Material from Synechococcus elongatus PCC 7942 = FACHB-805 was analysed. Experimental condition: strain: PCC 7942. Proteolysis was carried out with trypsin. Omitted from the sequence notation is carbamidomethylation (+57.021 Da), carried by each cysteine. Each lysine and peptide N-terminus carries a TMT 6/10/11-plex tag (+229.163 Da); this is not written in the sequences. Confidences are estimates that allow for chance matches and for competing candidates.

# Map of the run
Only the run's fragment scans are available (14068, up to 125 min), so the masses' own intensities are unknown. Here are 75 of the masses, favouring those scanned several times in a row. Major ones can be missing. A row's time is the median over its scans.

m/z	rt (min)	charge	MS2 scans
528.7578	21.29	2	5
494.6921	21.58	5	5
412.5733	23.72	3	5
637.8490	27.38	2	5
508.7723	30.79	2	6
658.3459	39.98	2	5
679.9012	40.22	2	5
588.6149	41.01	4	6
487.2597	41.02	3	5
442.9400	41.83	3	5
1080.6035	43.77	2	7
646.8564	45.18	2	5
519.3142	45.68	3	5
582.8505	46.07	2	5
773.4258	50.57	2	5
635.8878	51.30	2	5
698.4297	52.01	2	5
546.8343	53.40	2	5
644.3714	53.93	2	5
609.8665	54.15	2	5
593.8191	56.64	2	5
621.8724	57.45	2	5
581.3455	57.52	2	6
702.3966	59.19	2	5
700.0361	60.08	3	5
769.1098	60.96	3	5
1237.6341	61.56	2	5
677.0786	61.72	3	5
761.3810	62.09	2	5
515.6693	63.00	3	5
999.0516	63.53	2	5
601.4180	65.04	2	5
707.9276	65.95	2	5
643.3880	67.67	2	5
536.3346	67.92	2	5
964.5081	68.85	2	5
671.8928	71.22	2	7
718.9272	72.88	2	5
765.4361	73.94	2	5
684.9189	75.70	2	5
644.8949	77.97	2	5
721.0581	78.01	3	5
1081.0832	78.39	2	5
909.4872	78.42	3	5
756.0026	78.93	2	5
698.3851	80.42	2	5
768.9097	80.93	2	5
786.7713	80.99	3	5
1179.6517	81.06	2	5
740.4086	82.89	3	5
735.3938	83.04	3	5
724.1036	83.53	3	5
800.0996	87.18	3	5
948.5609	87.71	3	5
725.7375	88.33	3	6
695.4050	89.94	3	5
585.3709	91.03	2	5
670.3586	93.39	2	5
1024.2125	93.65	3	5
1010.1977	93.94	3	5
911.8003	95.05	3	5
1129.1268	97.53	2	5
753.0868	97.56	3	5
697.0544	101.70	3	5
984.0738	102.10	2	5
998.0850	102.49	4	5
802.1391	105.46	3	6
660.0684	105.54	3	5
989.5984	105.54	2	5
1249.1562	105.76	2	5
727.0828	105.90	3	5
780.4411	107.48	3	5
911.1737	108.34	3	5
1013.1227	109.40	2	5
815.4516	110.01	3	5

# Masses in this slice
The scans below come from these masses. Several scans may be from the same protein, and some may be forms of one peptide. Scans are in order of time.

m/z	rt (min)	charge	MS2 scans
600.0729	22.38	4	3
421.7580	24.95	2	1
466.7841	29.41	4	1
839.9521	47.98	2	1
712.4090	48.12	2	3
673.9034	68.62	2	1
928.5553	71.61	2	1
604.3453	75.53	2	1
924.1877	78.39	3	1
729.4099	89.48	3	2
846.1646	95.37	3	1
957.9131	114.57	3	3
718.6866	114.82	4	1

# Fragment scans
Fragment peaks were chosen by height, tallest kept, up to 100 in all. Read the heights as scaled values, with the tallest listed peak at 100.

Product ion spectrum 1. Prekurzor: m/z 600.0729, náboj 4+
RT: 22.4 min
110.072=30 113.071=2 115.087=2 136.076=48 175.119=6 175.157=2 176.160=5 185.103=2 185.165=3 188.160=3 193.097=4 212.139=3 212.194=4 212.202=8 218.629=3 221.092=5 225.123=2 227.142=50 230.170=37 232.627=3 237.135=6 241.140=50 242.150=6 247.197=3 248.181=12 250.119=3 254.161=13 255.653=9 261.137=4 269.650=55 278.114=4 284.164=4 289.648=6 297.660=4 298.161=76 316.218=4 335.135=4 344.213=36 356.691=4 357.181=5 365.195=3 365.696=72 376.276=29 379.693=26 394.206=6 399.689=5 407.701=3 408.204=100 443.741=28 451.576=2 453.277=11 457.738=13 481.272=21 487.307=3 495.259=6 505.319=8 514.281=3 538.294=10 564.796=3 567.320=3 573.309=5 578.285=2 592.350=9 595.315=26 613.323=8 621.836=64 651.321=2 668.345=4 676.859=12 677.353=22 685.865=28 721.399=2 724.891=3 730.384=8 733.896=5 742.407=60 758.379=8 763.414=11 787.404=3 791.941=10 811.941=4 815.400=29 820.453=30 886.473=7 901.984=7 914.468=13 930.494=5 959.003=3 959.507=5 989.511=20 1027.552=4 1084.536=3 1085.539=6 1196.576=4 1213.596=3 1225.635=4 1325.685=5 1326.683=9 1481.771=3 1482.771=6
Peptide matches:
  NHGGYGVIQPRPEGNSEK | near certain
Interpreted peaks:
110.072,H immonium
136.076,Y immonium
193.097,GY-CO internal
221.092,GY internal
230.170,tag ion
232.627,b2-NH3++
241.140,b2++
242.150,IQ internal
254.161,PR internal
261.137,b3-NH3++
269.650,b3++
278.114,GGY internal
289.648,b4-NH3++
298.161,b4++
316.218,a1
335.135,GGYG internal
344.213,b1
376.276,y1
379.693,b5++
399.689,b6-NH3++
408.204,b6++
453.277,a2
457.738,b7++
481.272,b2
487.307,y2-H2O
495.259,y7++
505.319,y2
514.281,b8++
538.294,b3
564.796,y8-NH3++
567.320,a4
573.309,y8++
578.285,b4-NH3
592.350,y3
595.315,b4
613.323,y9-NH3++
621.836,y9++
651.321,PRPEGN internal
676.859,y10-H2O++
677.353,y10-NH3++
685.865,y10++
730.384,a5
733.896,y11-NH3++
742.407,y11++
758.379,b5
763.414,y5
787.404,a6
791.941,y12++
811.941,y13-NH3++
815.400,b6
820.453,y13++
886.473,a7
901.984,y14++
914.468,b7
930.494,y15++
959.003,y16++
959.507,y16++ iso1
989.511,y7
1027.552,b8
1225.635,y9-NH3

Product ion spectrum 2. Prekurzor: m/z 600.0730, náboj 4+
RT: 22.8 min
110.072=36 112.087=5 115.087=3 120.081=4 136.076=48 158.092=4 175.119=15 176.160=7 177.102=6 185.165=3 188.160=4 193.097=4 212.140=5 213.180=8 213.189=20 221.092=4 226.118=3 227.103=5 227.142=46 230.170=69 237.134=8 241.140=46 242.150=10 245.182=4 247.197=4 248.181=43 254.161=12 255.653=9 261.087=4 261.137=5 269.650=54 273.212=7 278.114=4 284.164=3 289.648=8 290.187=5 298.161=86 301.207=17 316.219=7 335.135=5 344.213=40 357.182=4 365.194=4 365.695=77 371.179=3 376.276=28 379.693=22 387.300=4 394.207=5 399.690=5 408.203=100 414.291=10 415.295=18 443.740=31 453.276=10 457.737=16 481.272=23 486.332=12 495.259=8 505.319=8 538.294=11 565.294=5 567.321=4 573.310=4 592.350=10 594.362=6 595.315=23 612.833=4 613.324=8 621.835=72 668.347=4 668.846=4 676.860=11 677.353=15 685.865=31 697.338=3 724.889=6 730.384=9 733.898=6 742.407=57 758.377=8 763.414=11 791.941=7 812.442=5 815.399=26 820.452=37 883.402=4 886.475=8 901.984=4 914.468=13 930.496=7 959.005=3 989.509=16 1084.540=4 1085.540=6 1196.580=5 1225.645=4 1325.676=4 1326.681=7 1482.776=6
Same precursor as scan 1 and at about the same time. Recurring here: that scan's y9++, y10++, y11++, y12++, y13++, y14++, y15++ and y16++.
Peptide matches:
  NHGGYGVIQPRPEGNSEK | near certain
Interpreted peaks:
110.072,H immonium
112.087,R-NH3 immonium
136.076,Y immonium
193.097,GY-CO internal
221.092,GY internal
226.118,QP internal
227.103,PE internal
230.170,tag ion
241.140,b2++
242.150,IQ internal
254.161,PR internal
261.137,b3-NH3++
269.650,b3++
278.114,GGY internal
289.648,b4-NH3++
298.161,b4++
316.219,a1
335.135,GGYG internal
344.213,b1
371.179,b5-NH3++
376.276,y1
379.693,b5++
399.690,b6-NH3++
408.203,b6++
453.276,a2
457.737,b7++
481.272,b2
495.259,y7++
505.319,y2
538.294,b3
567.321,a4
573.310,y8++
592.350,y3
595.315,b4
612.833,y9-H2O++
613.324,y9-NH3++
621.835,y9++
676.860,y10-H2O++
677.353,y10-NH3++
685.865,y10++
730.384,a5
733.898,y11-NH3++
742.407,y11++
758.377,b5
763.414,y5
791.941,y12++
815.399,b6
820.452,y13++
886.475,a7
901.984,y14++
914.468,b7
930.496,y15++
959.005,y16++
989.509,y7
1225.645,y9-NH3

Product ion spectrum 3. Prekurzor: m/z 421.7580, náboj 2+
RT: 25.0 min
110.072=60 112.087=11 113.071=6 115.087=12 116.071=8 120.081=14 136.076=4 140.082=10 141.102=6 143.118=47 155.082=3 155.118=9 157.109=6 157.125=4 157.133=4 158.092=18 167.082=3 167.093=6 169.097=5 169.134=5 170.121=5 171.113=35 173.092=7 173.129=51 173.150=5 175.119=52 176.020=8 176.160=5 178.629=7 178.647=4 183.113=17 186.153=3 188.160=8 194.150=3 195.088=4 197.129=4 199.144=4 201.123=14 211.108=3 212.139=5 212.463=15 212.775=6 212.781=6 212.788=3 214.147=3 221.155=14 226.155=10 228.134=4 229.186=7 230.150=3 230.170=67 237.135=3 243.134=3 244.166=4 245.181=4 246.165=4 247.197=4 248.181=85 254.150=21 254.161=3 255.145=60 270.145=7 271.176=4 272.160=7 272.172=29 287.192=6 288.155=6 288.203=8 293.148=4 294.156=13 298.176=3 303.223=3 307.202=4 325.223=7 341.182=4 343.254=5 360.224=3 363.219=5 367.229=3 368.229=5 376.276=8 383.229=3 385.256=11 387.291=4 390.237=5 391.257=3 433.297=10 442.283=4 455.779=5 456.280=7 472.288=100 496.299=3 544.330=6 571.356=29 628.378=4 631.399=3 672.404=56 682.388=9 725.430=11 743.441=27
Peptide matches: unidentified

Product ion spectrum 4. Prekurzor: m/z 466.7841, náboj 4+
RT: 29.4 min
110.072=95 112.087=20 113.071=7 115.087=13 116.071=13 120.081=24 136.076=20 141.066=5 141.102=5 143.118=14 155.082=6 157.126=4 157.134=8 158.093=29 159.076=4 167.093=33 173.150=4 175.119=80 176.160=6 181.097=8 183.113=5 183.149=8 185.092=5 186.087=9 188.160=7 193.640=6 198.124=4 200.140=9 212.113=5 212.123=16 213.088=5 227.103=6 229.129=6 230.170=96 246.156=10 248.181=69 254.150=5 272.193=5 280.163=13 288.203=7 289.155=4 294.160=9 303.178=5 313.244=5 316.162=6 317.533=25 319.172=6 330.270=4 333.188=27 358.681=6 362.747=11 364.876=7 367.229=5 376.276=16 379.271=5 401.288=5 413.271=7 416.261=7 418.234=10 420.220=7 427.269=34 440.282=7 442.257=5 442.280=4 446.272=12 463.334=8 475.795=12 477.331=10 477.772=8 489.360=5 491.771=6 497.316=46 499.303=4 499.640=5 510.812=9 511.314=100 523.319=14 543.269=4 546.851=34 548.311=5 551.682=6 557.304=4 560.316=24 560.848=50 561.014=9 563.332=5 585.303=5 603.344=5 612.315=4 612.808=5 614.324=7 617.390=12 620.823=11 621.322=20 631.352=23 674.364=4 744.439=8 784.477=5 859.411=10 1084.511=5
Peptide matches:
  HKEPAVLANISAR | near certain
Interpreted peaks:
110.072,H immonium
112.087,R-NH3 immonium
141.066,SA-H2O internal
158.093,y1-NH3
159.076,SA internal
175.119,y1
186.087,AN internal
227.103,EP internal
229.129,y2-NH3
230.170,tag ion
246.156,y2
316.162,y3-NH3
317.533,b4+++
333.188,y3
362.747,b2++
367.229,b1
427.269,b3++
446.272,y4
475.795,b4++
511.314,b5++
560.316,y5
560.848,b6++
614.324,y6-NH3
617.390,b7++
631.352,y6
744.439,y7

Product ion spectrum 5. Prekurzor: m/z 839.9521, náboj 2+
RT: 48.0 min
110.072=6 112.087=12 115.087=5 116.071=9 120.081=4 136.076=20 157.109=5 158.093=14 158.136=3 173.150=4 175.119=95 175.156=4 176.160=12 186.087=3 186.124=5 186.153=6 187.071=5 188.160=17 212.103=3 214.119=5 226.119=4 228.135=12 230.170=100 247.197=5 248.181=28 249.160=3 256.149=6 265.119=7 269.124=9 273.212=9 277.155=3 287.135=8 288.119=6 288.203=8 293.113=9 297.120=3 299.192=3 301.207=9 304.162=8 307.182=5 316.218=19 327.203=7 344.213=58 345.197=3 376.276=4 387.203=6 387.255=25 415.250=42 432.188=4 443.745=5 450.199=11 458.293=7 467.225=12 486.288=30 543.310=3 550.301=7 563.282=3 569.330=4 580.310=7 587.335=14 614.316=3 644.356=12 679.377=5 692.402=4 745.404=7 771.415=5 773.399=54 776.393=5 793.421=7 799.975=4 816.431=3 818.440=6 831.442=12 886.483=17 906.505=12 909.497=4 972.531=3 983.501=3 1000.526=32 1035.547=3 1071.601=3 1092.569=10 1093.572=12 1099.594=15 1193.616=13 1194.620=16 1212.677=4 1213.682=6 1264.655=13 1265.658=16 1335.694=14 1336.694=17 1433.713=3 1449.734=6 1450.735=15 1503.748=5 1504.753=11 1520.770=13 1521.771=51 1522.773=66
Peptide matches:
  NAATGEINVIYER | near certain
Interpreted peaks:
112.087,R-NH3 immonium
136.076,Y immonium
157.109,y1-H2O
158.093,y1-NH3
175.119,y1
186.124,NV-CO internal
187.071,GE internal
214.119,NV internal
228.135,IN internal
230.170,tag ion
249.160,IY-CO internal
265.119,YE-CO internal
277.155,IY internal
287.135,y2-NH3
288.119,TGE internal
293.113,YE internal
304.162,y2
316.218,a1
327.203,INV internal
344.213,b1
387.255,a2
415.250,b2
450.199,y3-NH3
458.293,a3
467.225,y3
486.288,b3
563.282,y4-NH3
569.330,b4-H2O
580.310,y4
587.335,b4
644.356,b5
679.377,y5
745.404,a6
773.399,b6
776.393,y6-NH3
793.421,y6
831.442,prec-NH3++
886.483,b7
906.505,y7
972.531,a8
983.501,b8-NH3
1000.526,b8
1035.547,y8
1071.601,a9
1092.569,y9
1093.572,y9 iso1
1099.594,b9
1193.616,y10
1194.620,y10 iso1
1212.677,b10
1213.682,b10 iso1
1264.655,y11
1265.658,y11 iso1
1335.694,y12
1336.694,y12 iso1

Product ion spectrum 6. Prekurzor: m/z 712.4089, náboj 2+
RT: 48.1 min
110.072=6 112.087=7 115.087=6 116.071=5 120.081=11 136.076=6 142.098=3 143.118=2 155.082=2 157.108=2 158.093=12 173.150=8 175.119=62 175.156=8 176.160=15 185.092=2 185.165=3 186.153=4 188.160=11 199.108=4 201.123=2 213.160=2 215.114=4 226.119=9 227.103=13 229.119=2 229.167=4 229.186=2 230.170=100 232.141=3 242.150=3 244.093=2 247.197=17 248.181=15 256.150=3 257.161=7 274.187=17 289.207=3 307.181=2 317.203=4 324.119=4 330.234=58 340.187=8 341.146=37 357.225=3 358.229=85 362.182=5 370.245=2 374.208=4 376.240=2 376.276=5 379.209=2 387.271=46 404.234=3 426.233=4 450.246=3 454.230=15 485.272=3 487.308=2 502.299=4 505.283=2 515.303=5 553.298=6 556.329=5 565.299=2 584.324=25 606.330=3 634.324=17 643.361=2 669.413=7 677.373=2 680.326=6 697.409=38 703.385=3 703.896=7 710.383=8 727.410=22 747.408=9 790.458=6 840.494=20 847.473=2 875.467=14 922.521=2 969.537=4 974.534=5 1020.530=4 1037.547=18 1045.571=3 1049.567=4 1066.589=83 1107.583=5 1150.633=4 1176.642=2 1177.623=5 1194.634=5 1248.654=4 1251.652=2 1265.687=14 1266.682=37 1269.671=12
Peptide matches:
  QPELPQDIVR | near certain
Interpreted peaks:
112.087,R-NH3 immonium
157.108,y1-H2O
158.093,y1-NH3
175.119,y1
185.165,IV-CO internal
199.108,PE-CO internal
201.123,DI-CO internal
213.160,IV internal
226.119,PQ internal
227.103,PE internal
229.119,DI internal
230.170,tag ion
244.093,QD internal
257.161,y2-NH3
274.187,y2
330.234,a1
340.187,PEL internal
341.146,PQD internal
358.229,b1
370.245,y3-NH3
387.271,y3
454.230,LPQD internal
485.272,y8++
502.299,y4
553.298,PQDIV internal
556.329,a3
565.299,PELPQ internal
584.324,b3
669.413,a4
680.326,PELPQD internal
697.409,b4
703.896,prec-NH3++
710.383,y6-NH3
727.410,y6
840.494,y7
922.521,b6
969.537,y8
1037.547,b7
1049.567,y9-NH3
1066.589,y9
1150.633,b8

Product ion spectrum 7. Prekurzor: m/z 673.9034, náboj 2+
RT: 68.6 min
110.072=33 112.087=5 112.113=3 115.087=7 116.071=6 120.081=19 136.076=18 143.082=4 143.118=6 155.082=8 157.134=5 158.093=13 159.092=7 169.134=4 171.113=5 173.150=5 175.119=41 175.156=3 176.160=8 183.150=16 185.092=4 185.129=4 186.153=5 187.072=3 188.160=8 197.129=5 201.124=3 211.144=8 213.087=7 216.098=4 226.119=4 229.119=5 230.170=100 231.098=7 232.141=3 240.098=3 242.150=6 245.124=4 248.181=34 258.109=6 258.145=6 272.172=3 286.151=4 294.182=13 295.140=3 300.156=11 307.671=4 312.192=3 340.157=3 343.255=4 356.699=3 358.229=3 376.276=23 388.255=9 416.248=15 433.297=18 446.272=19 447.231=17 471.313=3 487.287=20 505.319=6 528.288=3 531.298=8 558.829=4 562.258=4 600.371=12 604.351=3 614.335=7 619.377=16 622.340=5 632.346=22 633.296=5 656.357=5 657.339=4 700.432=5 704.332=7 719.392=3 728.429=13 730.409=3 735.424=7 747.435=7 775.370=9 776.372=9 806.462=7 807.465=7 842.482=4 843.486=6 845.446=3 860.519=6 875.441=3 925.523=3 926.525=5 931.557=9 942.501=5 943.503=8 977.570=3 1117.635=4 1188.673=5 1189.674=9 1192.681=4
Peptide matches:
  WALQWGK | near certain
Interpreted peaks:
159.092,W immonium
230.170,tag ion
376.276,y1
388.255,a1
416.248,b1
433.297,y2
487.287,b2
600.371,b3
619.377,y3
700.432,a4
728.429,b4
730.409,y4-NH3
747.435,y4
843.486,y5-NH3
860.519,y5
931.557,y6

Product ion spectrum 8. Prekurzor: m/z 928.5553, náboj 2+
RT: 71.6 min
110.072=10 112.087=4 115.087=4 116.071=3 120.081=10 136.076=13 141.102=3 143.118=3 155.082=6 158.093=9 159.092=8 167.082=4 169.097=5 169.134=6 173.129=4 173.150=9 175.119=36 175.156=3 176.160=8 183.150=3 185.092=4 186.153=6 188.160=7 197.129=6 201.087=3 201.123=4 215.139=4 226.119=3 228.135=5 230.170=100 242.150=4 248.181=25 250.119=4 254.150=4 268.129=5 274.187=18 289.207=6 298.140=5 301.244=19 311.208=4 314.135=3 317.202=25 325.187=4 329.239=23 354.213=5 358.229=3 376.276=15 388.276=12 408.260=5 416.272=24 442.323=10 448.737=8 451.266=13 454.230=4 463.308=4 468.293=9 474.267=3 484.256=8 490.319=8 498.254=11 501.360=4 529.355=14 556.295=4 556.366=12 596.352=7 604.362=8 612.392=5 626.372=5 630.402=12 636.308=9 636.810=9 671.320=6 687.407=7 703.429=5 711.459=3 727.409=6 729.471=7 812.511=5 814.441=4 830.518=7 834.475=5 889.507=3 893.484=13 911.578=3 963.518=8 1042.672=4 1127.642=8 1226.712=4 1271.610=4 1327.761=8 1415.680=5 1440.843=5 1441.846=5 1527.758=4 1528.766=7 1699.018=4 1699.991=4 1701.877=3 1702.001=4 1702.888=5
Peptide matches:
  SVITVTVLSPGVAEVR | near certain
Interpreted peaks:
112.087,R-NH3 immonium
158.093,y1-NH3
175.119,y1
228.135,GVA internal
230.170,tag ion
254.150,PGV internal
274.187,y2
289.207,a1
317.202,b1
325.187,PGVA internal
388.276,a2
416.272,b2
454.230,PGVAE internal
474.267,y4
501.360,a3
529.355,b3
612.392,b4-H2O
630.402,b4
711.459,b5-H2O
727.409,y7
729.471,b5
812.511,b6-H2O
814.441,y8
830.518,b6
911.578,b7-H2O
1042.672,b8
1127.642,y11
1226.712,y12
1327.761,y13
1440.843,y14
1441.846,y14 iso1

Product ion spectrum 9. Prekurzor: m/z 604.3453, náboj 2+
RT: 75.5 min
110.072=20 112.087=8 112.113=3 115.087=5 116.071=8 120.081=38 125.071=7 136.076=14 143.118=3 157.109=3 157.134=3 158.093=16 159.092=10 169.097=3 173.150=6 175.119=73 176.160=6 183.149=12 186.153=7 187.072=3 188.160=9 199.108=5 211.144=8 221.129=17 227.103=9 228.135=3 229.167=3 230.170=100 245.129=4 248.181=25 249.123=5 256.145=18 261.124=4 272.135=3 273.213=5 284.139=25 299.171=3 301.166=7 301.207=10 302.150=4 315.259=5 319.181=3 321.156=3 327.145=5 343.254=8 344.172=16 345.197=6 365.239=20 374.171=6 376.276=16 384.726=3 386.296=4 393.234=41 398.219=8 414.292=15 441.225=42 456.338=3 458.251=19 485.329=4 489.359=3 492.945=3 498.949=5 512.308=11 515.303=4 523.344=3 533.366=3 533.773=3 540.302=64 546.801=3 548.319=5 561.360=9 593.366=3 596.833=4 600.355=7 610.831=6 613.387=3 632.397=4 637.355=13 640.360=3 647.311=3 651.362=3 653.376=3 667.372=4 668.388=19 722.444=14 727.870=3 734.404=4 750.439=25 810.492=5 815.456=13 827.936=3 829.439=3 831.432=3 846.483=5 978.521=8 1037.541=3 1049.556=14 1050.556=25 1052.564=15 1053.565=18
Peptide matches:
  YFPIPWR | near certain
Interpreted peaks:
112.087,R-NH3 immonium
120.081,F immonium
136.076,Y immonium
157.109,y1-H2O
158.093,y1-NH3
159.092,W immonium
175.119,y1
230.170,tag ion
344.172,y2-NH3
365.239,a1
393.234,b1
441.225,y3-NH3
458.251,y3
512.308,a2
540.302,b2
637.355,b3
651.362,y5-NH3
668.388,y5
722.444,a4
750.439,b4
815.456,y6

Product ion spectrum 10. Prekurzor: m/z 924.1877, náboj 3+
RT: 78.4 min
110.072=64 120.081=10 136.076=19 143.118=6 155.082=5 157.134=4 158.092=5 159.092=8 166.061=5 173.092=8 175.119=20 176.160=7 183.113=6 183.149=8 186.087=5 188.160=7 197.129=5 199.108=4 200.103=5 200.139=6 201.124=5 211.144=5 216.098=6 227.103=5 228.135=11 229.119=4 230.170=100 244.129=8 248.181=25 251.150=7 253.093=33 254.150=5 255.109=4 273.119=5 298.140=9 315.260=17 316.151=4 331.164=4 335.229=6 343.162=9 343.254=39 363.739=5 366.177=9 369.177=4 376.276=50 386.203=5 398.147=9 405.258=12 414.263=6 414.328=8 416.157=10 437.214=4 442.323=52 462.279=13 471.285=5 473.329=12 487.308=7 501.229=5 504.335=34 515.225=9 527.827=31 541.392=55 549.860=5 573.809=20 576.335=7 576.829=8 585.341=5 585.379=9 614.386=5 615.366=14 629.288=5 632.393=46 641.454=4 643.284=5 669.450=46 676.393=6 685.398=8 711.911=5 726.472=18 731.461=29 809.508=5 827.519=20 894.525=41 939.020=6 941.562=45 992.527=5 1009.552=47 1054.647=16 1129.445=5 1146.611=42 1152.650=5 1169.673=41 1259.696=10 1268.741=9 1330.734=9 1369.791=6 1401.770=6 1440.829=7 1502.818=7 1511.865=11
Peptide matches:
  LVVQGTNIDVTAAIHDYVQQK | near certain
Interpreted peaks:
110.072,H immonium
136.076,Y immonium
155.082,TA-H2O internal
158.092,QG-CO internal
173.092,TA internal
183.113,VT-H2O internal
186.087,QG internal
200.139,VQ-CO internal
201.124,VT internal
216.098,TN internal
228.135,VQ internal
229.119,ID internal
230.170,tag ion
244.129,TAA internal
251.150,IH internal
253.093,HD internal
255.109,GTN-H2O internal
273.119,GTN internal
298.140,DVT-H2O internal
315.260,a1
316.151,DVT internal
343.162,NID internal
343.254,b1
366.177,IHD internal
376.276,y1
386.203,VQGT internal
414.328,a2
416.157,HDY internal
437.214,AIHD internal
442.323,b2
487.308,y2-NH3
504.335,y2
515.225,HDYV internal
541.392,b3
573.809,y7++
614.386,y3-H2O
615.366,y3-NH3
632.393,y3
641.454,a4
669.450,b4
726.472,b5
731.461,y4
809.508,b6-H2O
827.519,b6
894.525,y5
939.020,b16++
941.562,b7
992.527,y6-NH3
1009.552,y6
1054.647,b8
1146.611,y7
1152.650,b9-NH3
1169.673,b9
1259.696,y8
1268.741,b10
1330.734,y9
1369.791,b11
1401.770,y10
1440.829,b12
1502.818,y11
1511.865,b13

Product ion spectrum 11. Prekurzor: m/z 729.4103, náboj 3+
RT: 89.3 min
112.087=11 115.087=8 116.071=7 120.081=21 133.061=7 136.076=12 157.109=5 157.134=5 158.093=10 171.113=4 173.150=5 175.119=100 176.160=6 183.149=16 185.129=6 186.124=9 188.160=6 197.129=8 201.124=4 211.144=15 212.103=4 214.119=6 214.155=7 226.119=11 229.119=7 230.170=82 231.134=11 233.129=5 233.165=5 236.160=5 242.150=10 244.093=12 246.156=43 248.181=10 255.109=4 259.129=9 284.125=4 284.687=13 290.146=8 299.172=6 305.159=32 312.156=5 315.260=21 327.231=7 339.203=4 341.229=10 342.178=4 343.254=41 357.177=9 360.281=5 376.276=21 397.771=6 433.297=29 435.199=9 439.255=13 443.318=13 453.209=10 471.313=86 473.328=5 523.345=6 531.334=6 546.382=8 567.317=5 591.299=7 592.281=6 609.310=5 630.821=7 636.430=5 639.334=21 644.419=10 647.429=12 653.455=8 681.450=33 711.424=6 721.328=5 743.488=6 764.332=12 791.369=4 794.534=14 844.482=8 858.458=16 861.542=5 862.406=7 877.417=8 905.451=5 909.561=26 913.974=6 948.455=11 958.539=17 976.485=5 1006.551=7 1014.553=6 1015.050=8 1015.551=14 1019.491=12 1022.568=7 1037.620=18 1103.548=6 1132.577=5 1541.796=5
Peptide matches:
  LQPLLDQLAALGDRYDR | near certain
Interpreted peaks:
112.087,R-NH3 immonium
136.076,Y immonium
157.109,y1-H2O
157.134,LA-CO internal
158.093,y1-NH3
171.113,LG internal
175.119,y1
183.149,PL-CO internal
185.129,LA internal
201.124,LD-CO internal
211.144,PL internal
214.155,QL-CO internal
226.119,QP internal
229.119,LD internal
230.170,tag ion
242.150,QL internal
244.093,DQ internal
290.146,y2
305.159,y4++
315.260,a1
339.203,QPL internal
343.254,b1
357.177,LDQ internal
435.199,y3-H2O
439.255,PLLD internal
443.318,a2
453.209,y3
471.313,b2
567.317,PLLDQ internal
591.299,y4-H2O
592.281,y4-NH3
609.310,y4
630.821,y11-NH3++
639.334,y11++
653.455,a4
681.450,b4
764.332,y6-NH3
794.534,b5
858.458,y15++
877.417,y7-NH3
909.561,b6
913.974,y16-NH3++
948.455,y8-NH3
1006.551,b16++
1019.491,y9-NH3
1037.620,b7
1132.577,y10-NH3

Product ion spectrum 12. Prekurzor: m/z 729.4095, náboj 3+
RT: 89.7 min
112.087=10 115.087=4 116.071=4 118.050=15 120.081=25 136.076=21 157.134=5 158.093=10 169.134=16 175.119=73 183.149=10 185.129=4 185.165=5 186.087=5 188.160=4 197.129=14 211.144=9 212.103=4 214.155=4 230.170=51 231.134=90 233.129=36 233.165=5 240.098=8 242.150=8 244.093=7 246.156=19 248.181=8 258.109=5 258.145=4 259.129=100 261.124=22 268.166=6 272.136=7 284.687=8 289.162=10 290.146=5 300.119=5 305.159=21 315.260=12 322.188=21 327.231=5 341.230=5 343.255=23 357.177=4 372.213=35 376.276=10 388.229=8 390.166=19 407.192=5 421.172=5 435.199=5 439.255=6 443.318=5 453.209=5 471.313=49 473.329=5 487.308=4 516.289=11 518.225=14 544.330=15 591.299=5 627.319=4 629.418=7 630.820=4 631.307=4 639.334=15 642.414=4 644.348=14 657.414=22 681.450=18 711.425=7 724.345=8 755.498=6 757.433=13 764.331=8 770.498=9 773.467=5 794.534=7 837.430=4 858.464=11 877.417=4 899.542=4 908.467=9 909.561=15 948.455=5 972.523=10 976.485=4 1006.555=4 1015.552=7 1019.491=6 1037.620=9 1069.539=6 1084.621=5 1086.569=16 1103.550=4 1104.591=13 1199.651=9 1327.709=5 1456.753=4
Same precursor as scan 11 and at about the same time. The peaks in common include that scan's b7, b16++, y1, y2, y3, y4++, y11++ and y15++.
Peptide matches:
  LQPLLDQLAALGDRYDR | near certain
Interpreted peaks:
112.087,R-NH3 immonium
136.076,Y immonium
158.093,y1-NH3
175.119,y1
230.170,tag ion
242.150,ALG internal
272.136,y2-H2O
290.146,y2
305.159,y4++
315.260,a1
343.255,b1
357.177,LDQ internal
435.199,y3-H2O
439.255,PLLD internal
443.318,a2
453.209,y3
471.313,b2
591.299,y4-H2O
630.820,y11-NH3++
639.334,y11++
681.450,b4
724.345,y5
764.331,y6-NH3
794.534,b5
858.464,y15++
877.417,y7-NH3
909.561,b6
948.455,y8-NH3
1006.555,b16++
1019.491,y9-NH3
1037.620,b7

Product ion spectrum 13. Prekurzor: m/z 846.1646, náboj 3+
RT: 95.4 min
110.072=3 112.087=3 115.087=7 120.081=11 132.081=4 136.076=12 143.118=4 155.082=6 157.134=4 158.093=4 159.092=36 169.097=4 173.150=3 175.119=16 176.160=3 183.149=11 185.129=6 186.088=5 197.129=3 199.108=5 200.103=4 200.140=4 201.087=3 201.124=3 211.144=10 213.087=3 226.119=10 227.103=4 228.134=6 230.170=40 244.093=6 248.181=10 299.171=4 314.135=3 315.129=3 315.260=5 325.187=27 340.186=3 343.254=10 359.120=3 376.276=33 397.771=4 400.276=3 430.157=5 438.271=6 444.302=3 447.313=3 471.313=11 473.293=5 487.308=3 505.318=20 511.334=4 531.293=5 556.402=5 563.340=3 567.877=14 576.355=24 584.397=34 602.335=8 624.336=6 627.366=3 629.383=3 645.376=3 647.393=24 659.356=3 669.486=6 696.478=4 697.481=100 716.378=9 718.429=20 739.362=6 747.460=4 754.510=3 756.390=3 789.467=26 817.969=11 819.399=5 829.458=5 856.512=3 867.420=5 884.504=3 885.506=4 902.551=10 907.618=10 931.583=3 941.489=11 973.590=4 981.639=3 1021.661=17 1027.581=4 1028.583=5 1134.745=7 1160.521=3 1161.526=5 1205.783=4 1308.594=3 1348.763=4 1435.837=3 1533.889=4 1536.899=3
Peptide matches:
  LQLIPLNLADDQAIAAAAEK | near certain
Interpreted peaks:
157.134,LA-CO internal
183.149,IP-CO internal
185.129,LA internal
200.103,QA internal
200.140,LN-CO internal
201.087,AE internal
211.144,IP internal
228.134,LN internal
230.170,tag ion
244.093,DQ internal
299.171,NLA internal
315.129,DQA internal
315.260,a1
325.187,PLN internal
343.254,b1
359.120,DDQ internal
376.276,y1
430.157,ADDQ internal
438.271,IPLN internal
471.313,b2
487.308,y2-H2O
505.318,y2
556.402,a3
576.355,y3
584.397,b3
624.336,PLNLAD internal
629.383,y4-H2O
647.393,y4
669.486,a4
697.481,b4
718.429,y5
789.467,y6
902.551,y7
907.618,b6
973.590,y8
1021.661,b7
1134.745,b8
1205.783,b9
1435.837,b11

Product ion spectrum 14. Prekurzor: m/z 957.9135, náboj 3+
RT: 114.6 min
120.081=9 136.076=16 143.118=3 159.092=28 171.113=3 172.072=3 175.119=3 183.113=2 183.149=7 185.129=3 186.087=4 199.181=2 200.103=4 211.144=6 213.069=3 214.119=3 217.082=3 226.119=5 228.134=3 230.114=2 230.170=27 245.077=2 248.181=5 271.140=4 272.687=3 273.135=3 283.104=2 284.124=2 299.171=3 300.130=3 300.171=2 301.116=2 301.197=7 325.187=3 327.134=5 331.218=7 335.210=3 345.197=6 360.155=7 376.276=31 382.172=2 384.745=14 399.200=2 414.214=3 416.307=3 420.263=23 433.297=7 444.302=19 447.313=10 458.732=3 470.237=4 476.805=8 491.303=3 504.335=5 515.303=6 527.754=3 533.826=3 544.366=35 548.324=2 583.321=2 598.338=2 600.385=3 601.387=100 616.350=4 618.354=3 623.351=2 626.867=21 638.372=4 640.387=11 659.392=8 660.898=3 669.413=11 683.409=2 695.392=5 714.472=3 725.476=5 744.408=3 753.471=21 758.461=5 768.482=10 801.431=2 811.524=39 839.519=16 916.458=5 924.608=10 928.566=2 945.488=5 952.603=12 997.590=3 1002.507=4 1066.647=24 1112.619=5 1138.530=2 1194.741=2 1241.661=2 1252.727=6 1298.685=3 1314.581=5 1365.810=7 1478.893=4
Peptide matches:
  TIPQVALNWLIAQGNVIPIPGAK | near certain
Interpreted peaks:
143.118,VA-CO internal
159.092,W immonium
171.113,VA internal
172.072,GN internal
183.149,IP-CO internal
185.129,AL internal
186.087,QG internal
200.103,AQ internal
211.144,IP internal
214.119,NV internal
226.119,PQ internal
228.134,QV internal
230.170,tag ion
271.140,GNV internal
299.171,QVA internal
300.130,QGN internal
300.171,WL internal
301.197,y4++
325.187,PQV internal
331.218,b1
376.276,y1
399.200,QGNV internal
414.214,LNW internal
416.307,a2
444.302,b2
447.313,y2
504.335,y3
601.387,y4
623.351,PQVALN internal
669.413,b4
714.472,y5
768.482,b5
811.524,y6
839.519,b6
924.608,y7
952.603,b7
1066.647,b8
1194.741,y10
1252.727,b9
1365.810,b10
1478.893,b11

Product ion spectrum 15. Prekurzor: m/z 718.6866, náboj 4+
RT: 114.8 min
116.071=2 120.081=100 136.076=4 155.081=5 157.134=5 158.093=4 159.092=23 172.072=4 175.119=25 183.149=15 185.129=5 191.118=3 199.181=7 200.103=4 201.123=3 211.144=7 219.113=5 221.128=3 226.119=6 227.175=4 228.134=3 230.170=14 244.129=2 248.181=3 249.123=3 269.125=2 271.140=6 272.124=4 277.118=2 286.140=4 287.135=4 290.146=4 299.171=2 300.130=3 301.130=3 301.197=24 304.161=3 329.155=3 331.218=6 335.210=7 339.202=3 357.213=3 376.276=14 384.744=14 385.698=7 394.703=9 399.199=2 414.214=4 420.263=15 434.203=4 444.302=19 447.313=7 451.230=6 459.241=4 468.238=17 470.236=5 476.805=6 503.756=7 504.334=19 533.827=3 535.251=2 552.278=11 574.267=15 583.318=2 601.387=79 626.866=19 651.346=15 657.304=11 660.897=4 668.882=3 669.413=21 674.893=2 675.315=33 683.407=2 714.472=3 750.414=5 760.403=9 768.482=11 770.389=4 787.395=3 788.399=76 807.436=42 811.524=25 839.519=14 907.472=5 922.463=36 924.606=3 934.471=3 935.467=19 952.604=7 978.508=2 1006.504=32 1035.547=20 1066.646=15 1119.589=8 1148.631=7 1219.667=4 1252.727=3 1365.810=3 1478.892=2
Same neutral mass as scan 14, at another charge and at about the same time. Recurring here: scan 14's y1, y2, y3, y4, y4++, y5, y6 and y7.
Peptide matches:
  TIPQVALNWLIAQGNVIPIPGAK | near certain
Interpreted peaks:
159.092,W immonium
226.119,PGA internal
230.170,tag ion
271.140,GNV internal
299.171,QVA internal
300.130,QGN internal
301.197,y4++
331.218,b1
339.202,IPQ internal
376.276,y1
399.199,QGNV internal
414.214,LNW internal
444.302,b2
447.313,y2
504.334,y3
601.387,y4
669.413,b4
714.472,y5
768.482,b5
811.524,y6
839.519,b6
924.606,y7
952.604,b7
1066.646,b8
1252.727,b9
1365.810,b10
1478.892,b11
Probable second peptide in the scan: GGDDTLFALIDGVVTFER/3 at m/z 718.71, with y1 175.119, y2 304.161, y3 451.230, b3 459.241, y4 552.278, b4 574.267, y5 651.346, b5 675.315, y6 750.414, b6 788.399, y7 807.436, y8 922.463, b7 935.467, b8 1006.504, y9 1035.547, b9 1119.589, y10 1148.631, y11 1219.667

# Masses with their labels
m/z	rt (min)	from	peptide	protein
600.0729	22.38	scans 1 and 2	NHGGYGVIQPRPEGNSEK	hpf
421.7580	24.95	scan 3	unassigned	-
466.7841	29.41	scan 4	HKEPAVLANISAR	Probable short chain dehydrogenase (Q31K05)
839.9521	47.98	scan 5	NAATGEINVIYER	hpf
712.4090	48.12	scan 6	QPELPQDIVR	hpf
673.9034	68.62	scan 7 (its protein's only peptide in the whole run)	WALQWGK	Transcriptional regulator, LuxR family (Q31KX5) (rests on one peptide)
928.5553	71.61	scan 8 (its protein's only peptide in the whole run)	SVITVTVLSPGVAEVR	Uncharacterized protein (Q31QW5) (rests on one peptide)
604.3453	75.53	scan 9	YFPIPWR	NADP-dependent oxidoreductase domain-containing protein (Q31SB1)
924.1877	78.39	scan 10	LVVQGTNIDVTAAIHDYVQQK	hpf
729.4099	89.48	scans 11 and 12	LQPLLDQLAALGDRYDR	NADP-dependent oxidoreductase domain-containing protein (Q31SB1)
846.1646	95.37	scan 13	LQLIPLNLADDQAIAAAAEK	Probable short chain dehydrogenase (Q31K05)
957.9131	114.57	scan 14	TIPQVALNWLIAQGNVIPIPGAK	NADP-dependent oxidoreductase domain-containing protein (Q31SB1)
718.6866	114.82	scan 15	TIPQVALNWLIAQGNVIPIPGAK	NADP-dependent oxidoreductase domain-containing protein (Q31SB1)

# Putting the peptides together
- Scans 1, 2, 5, 6 and 10: 4 peptides of Ribosome hibernation promoting factor (hpf, Q31KN7). These scans cover residues 3-23, 128-137 and 167-197 of its 207 residues.
- Scans 4 and 13: 2 peptides of Probable short chain dehydrogenase (Synpcc7942_2584, Q31K05). These scans cover residues 60-79 and 140-152 of its 254 residues.
- Scans 9, 11, 12, 14 and 15: 3 peptides of NADP-dependent oxidoreductase domain-containing protein (Synpcc7942_0026, Q31SB1). These scans cover residues 90-96 and 247-286 of its 325 residues.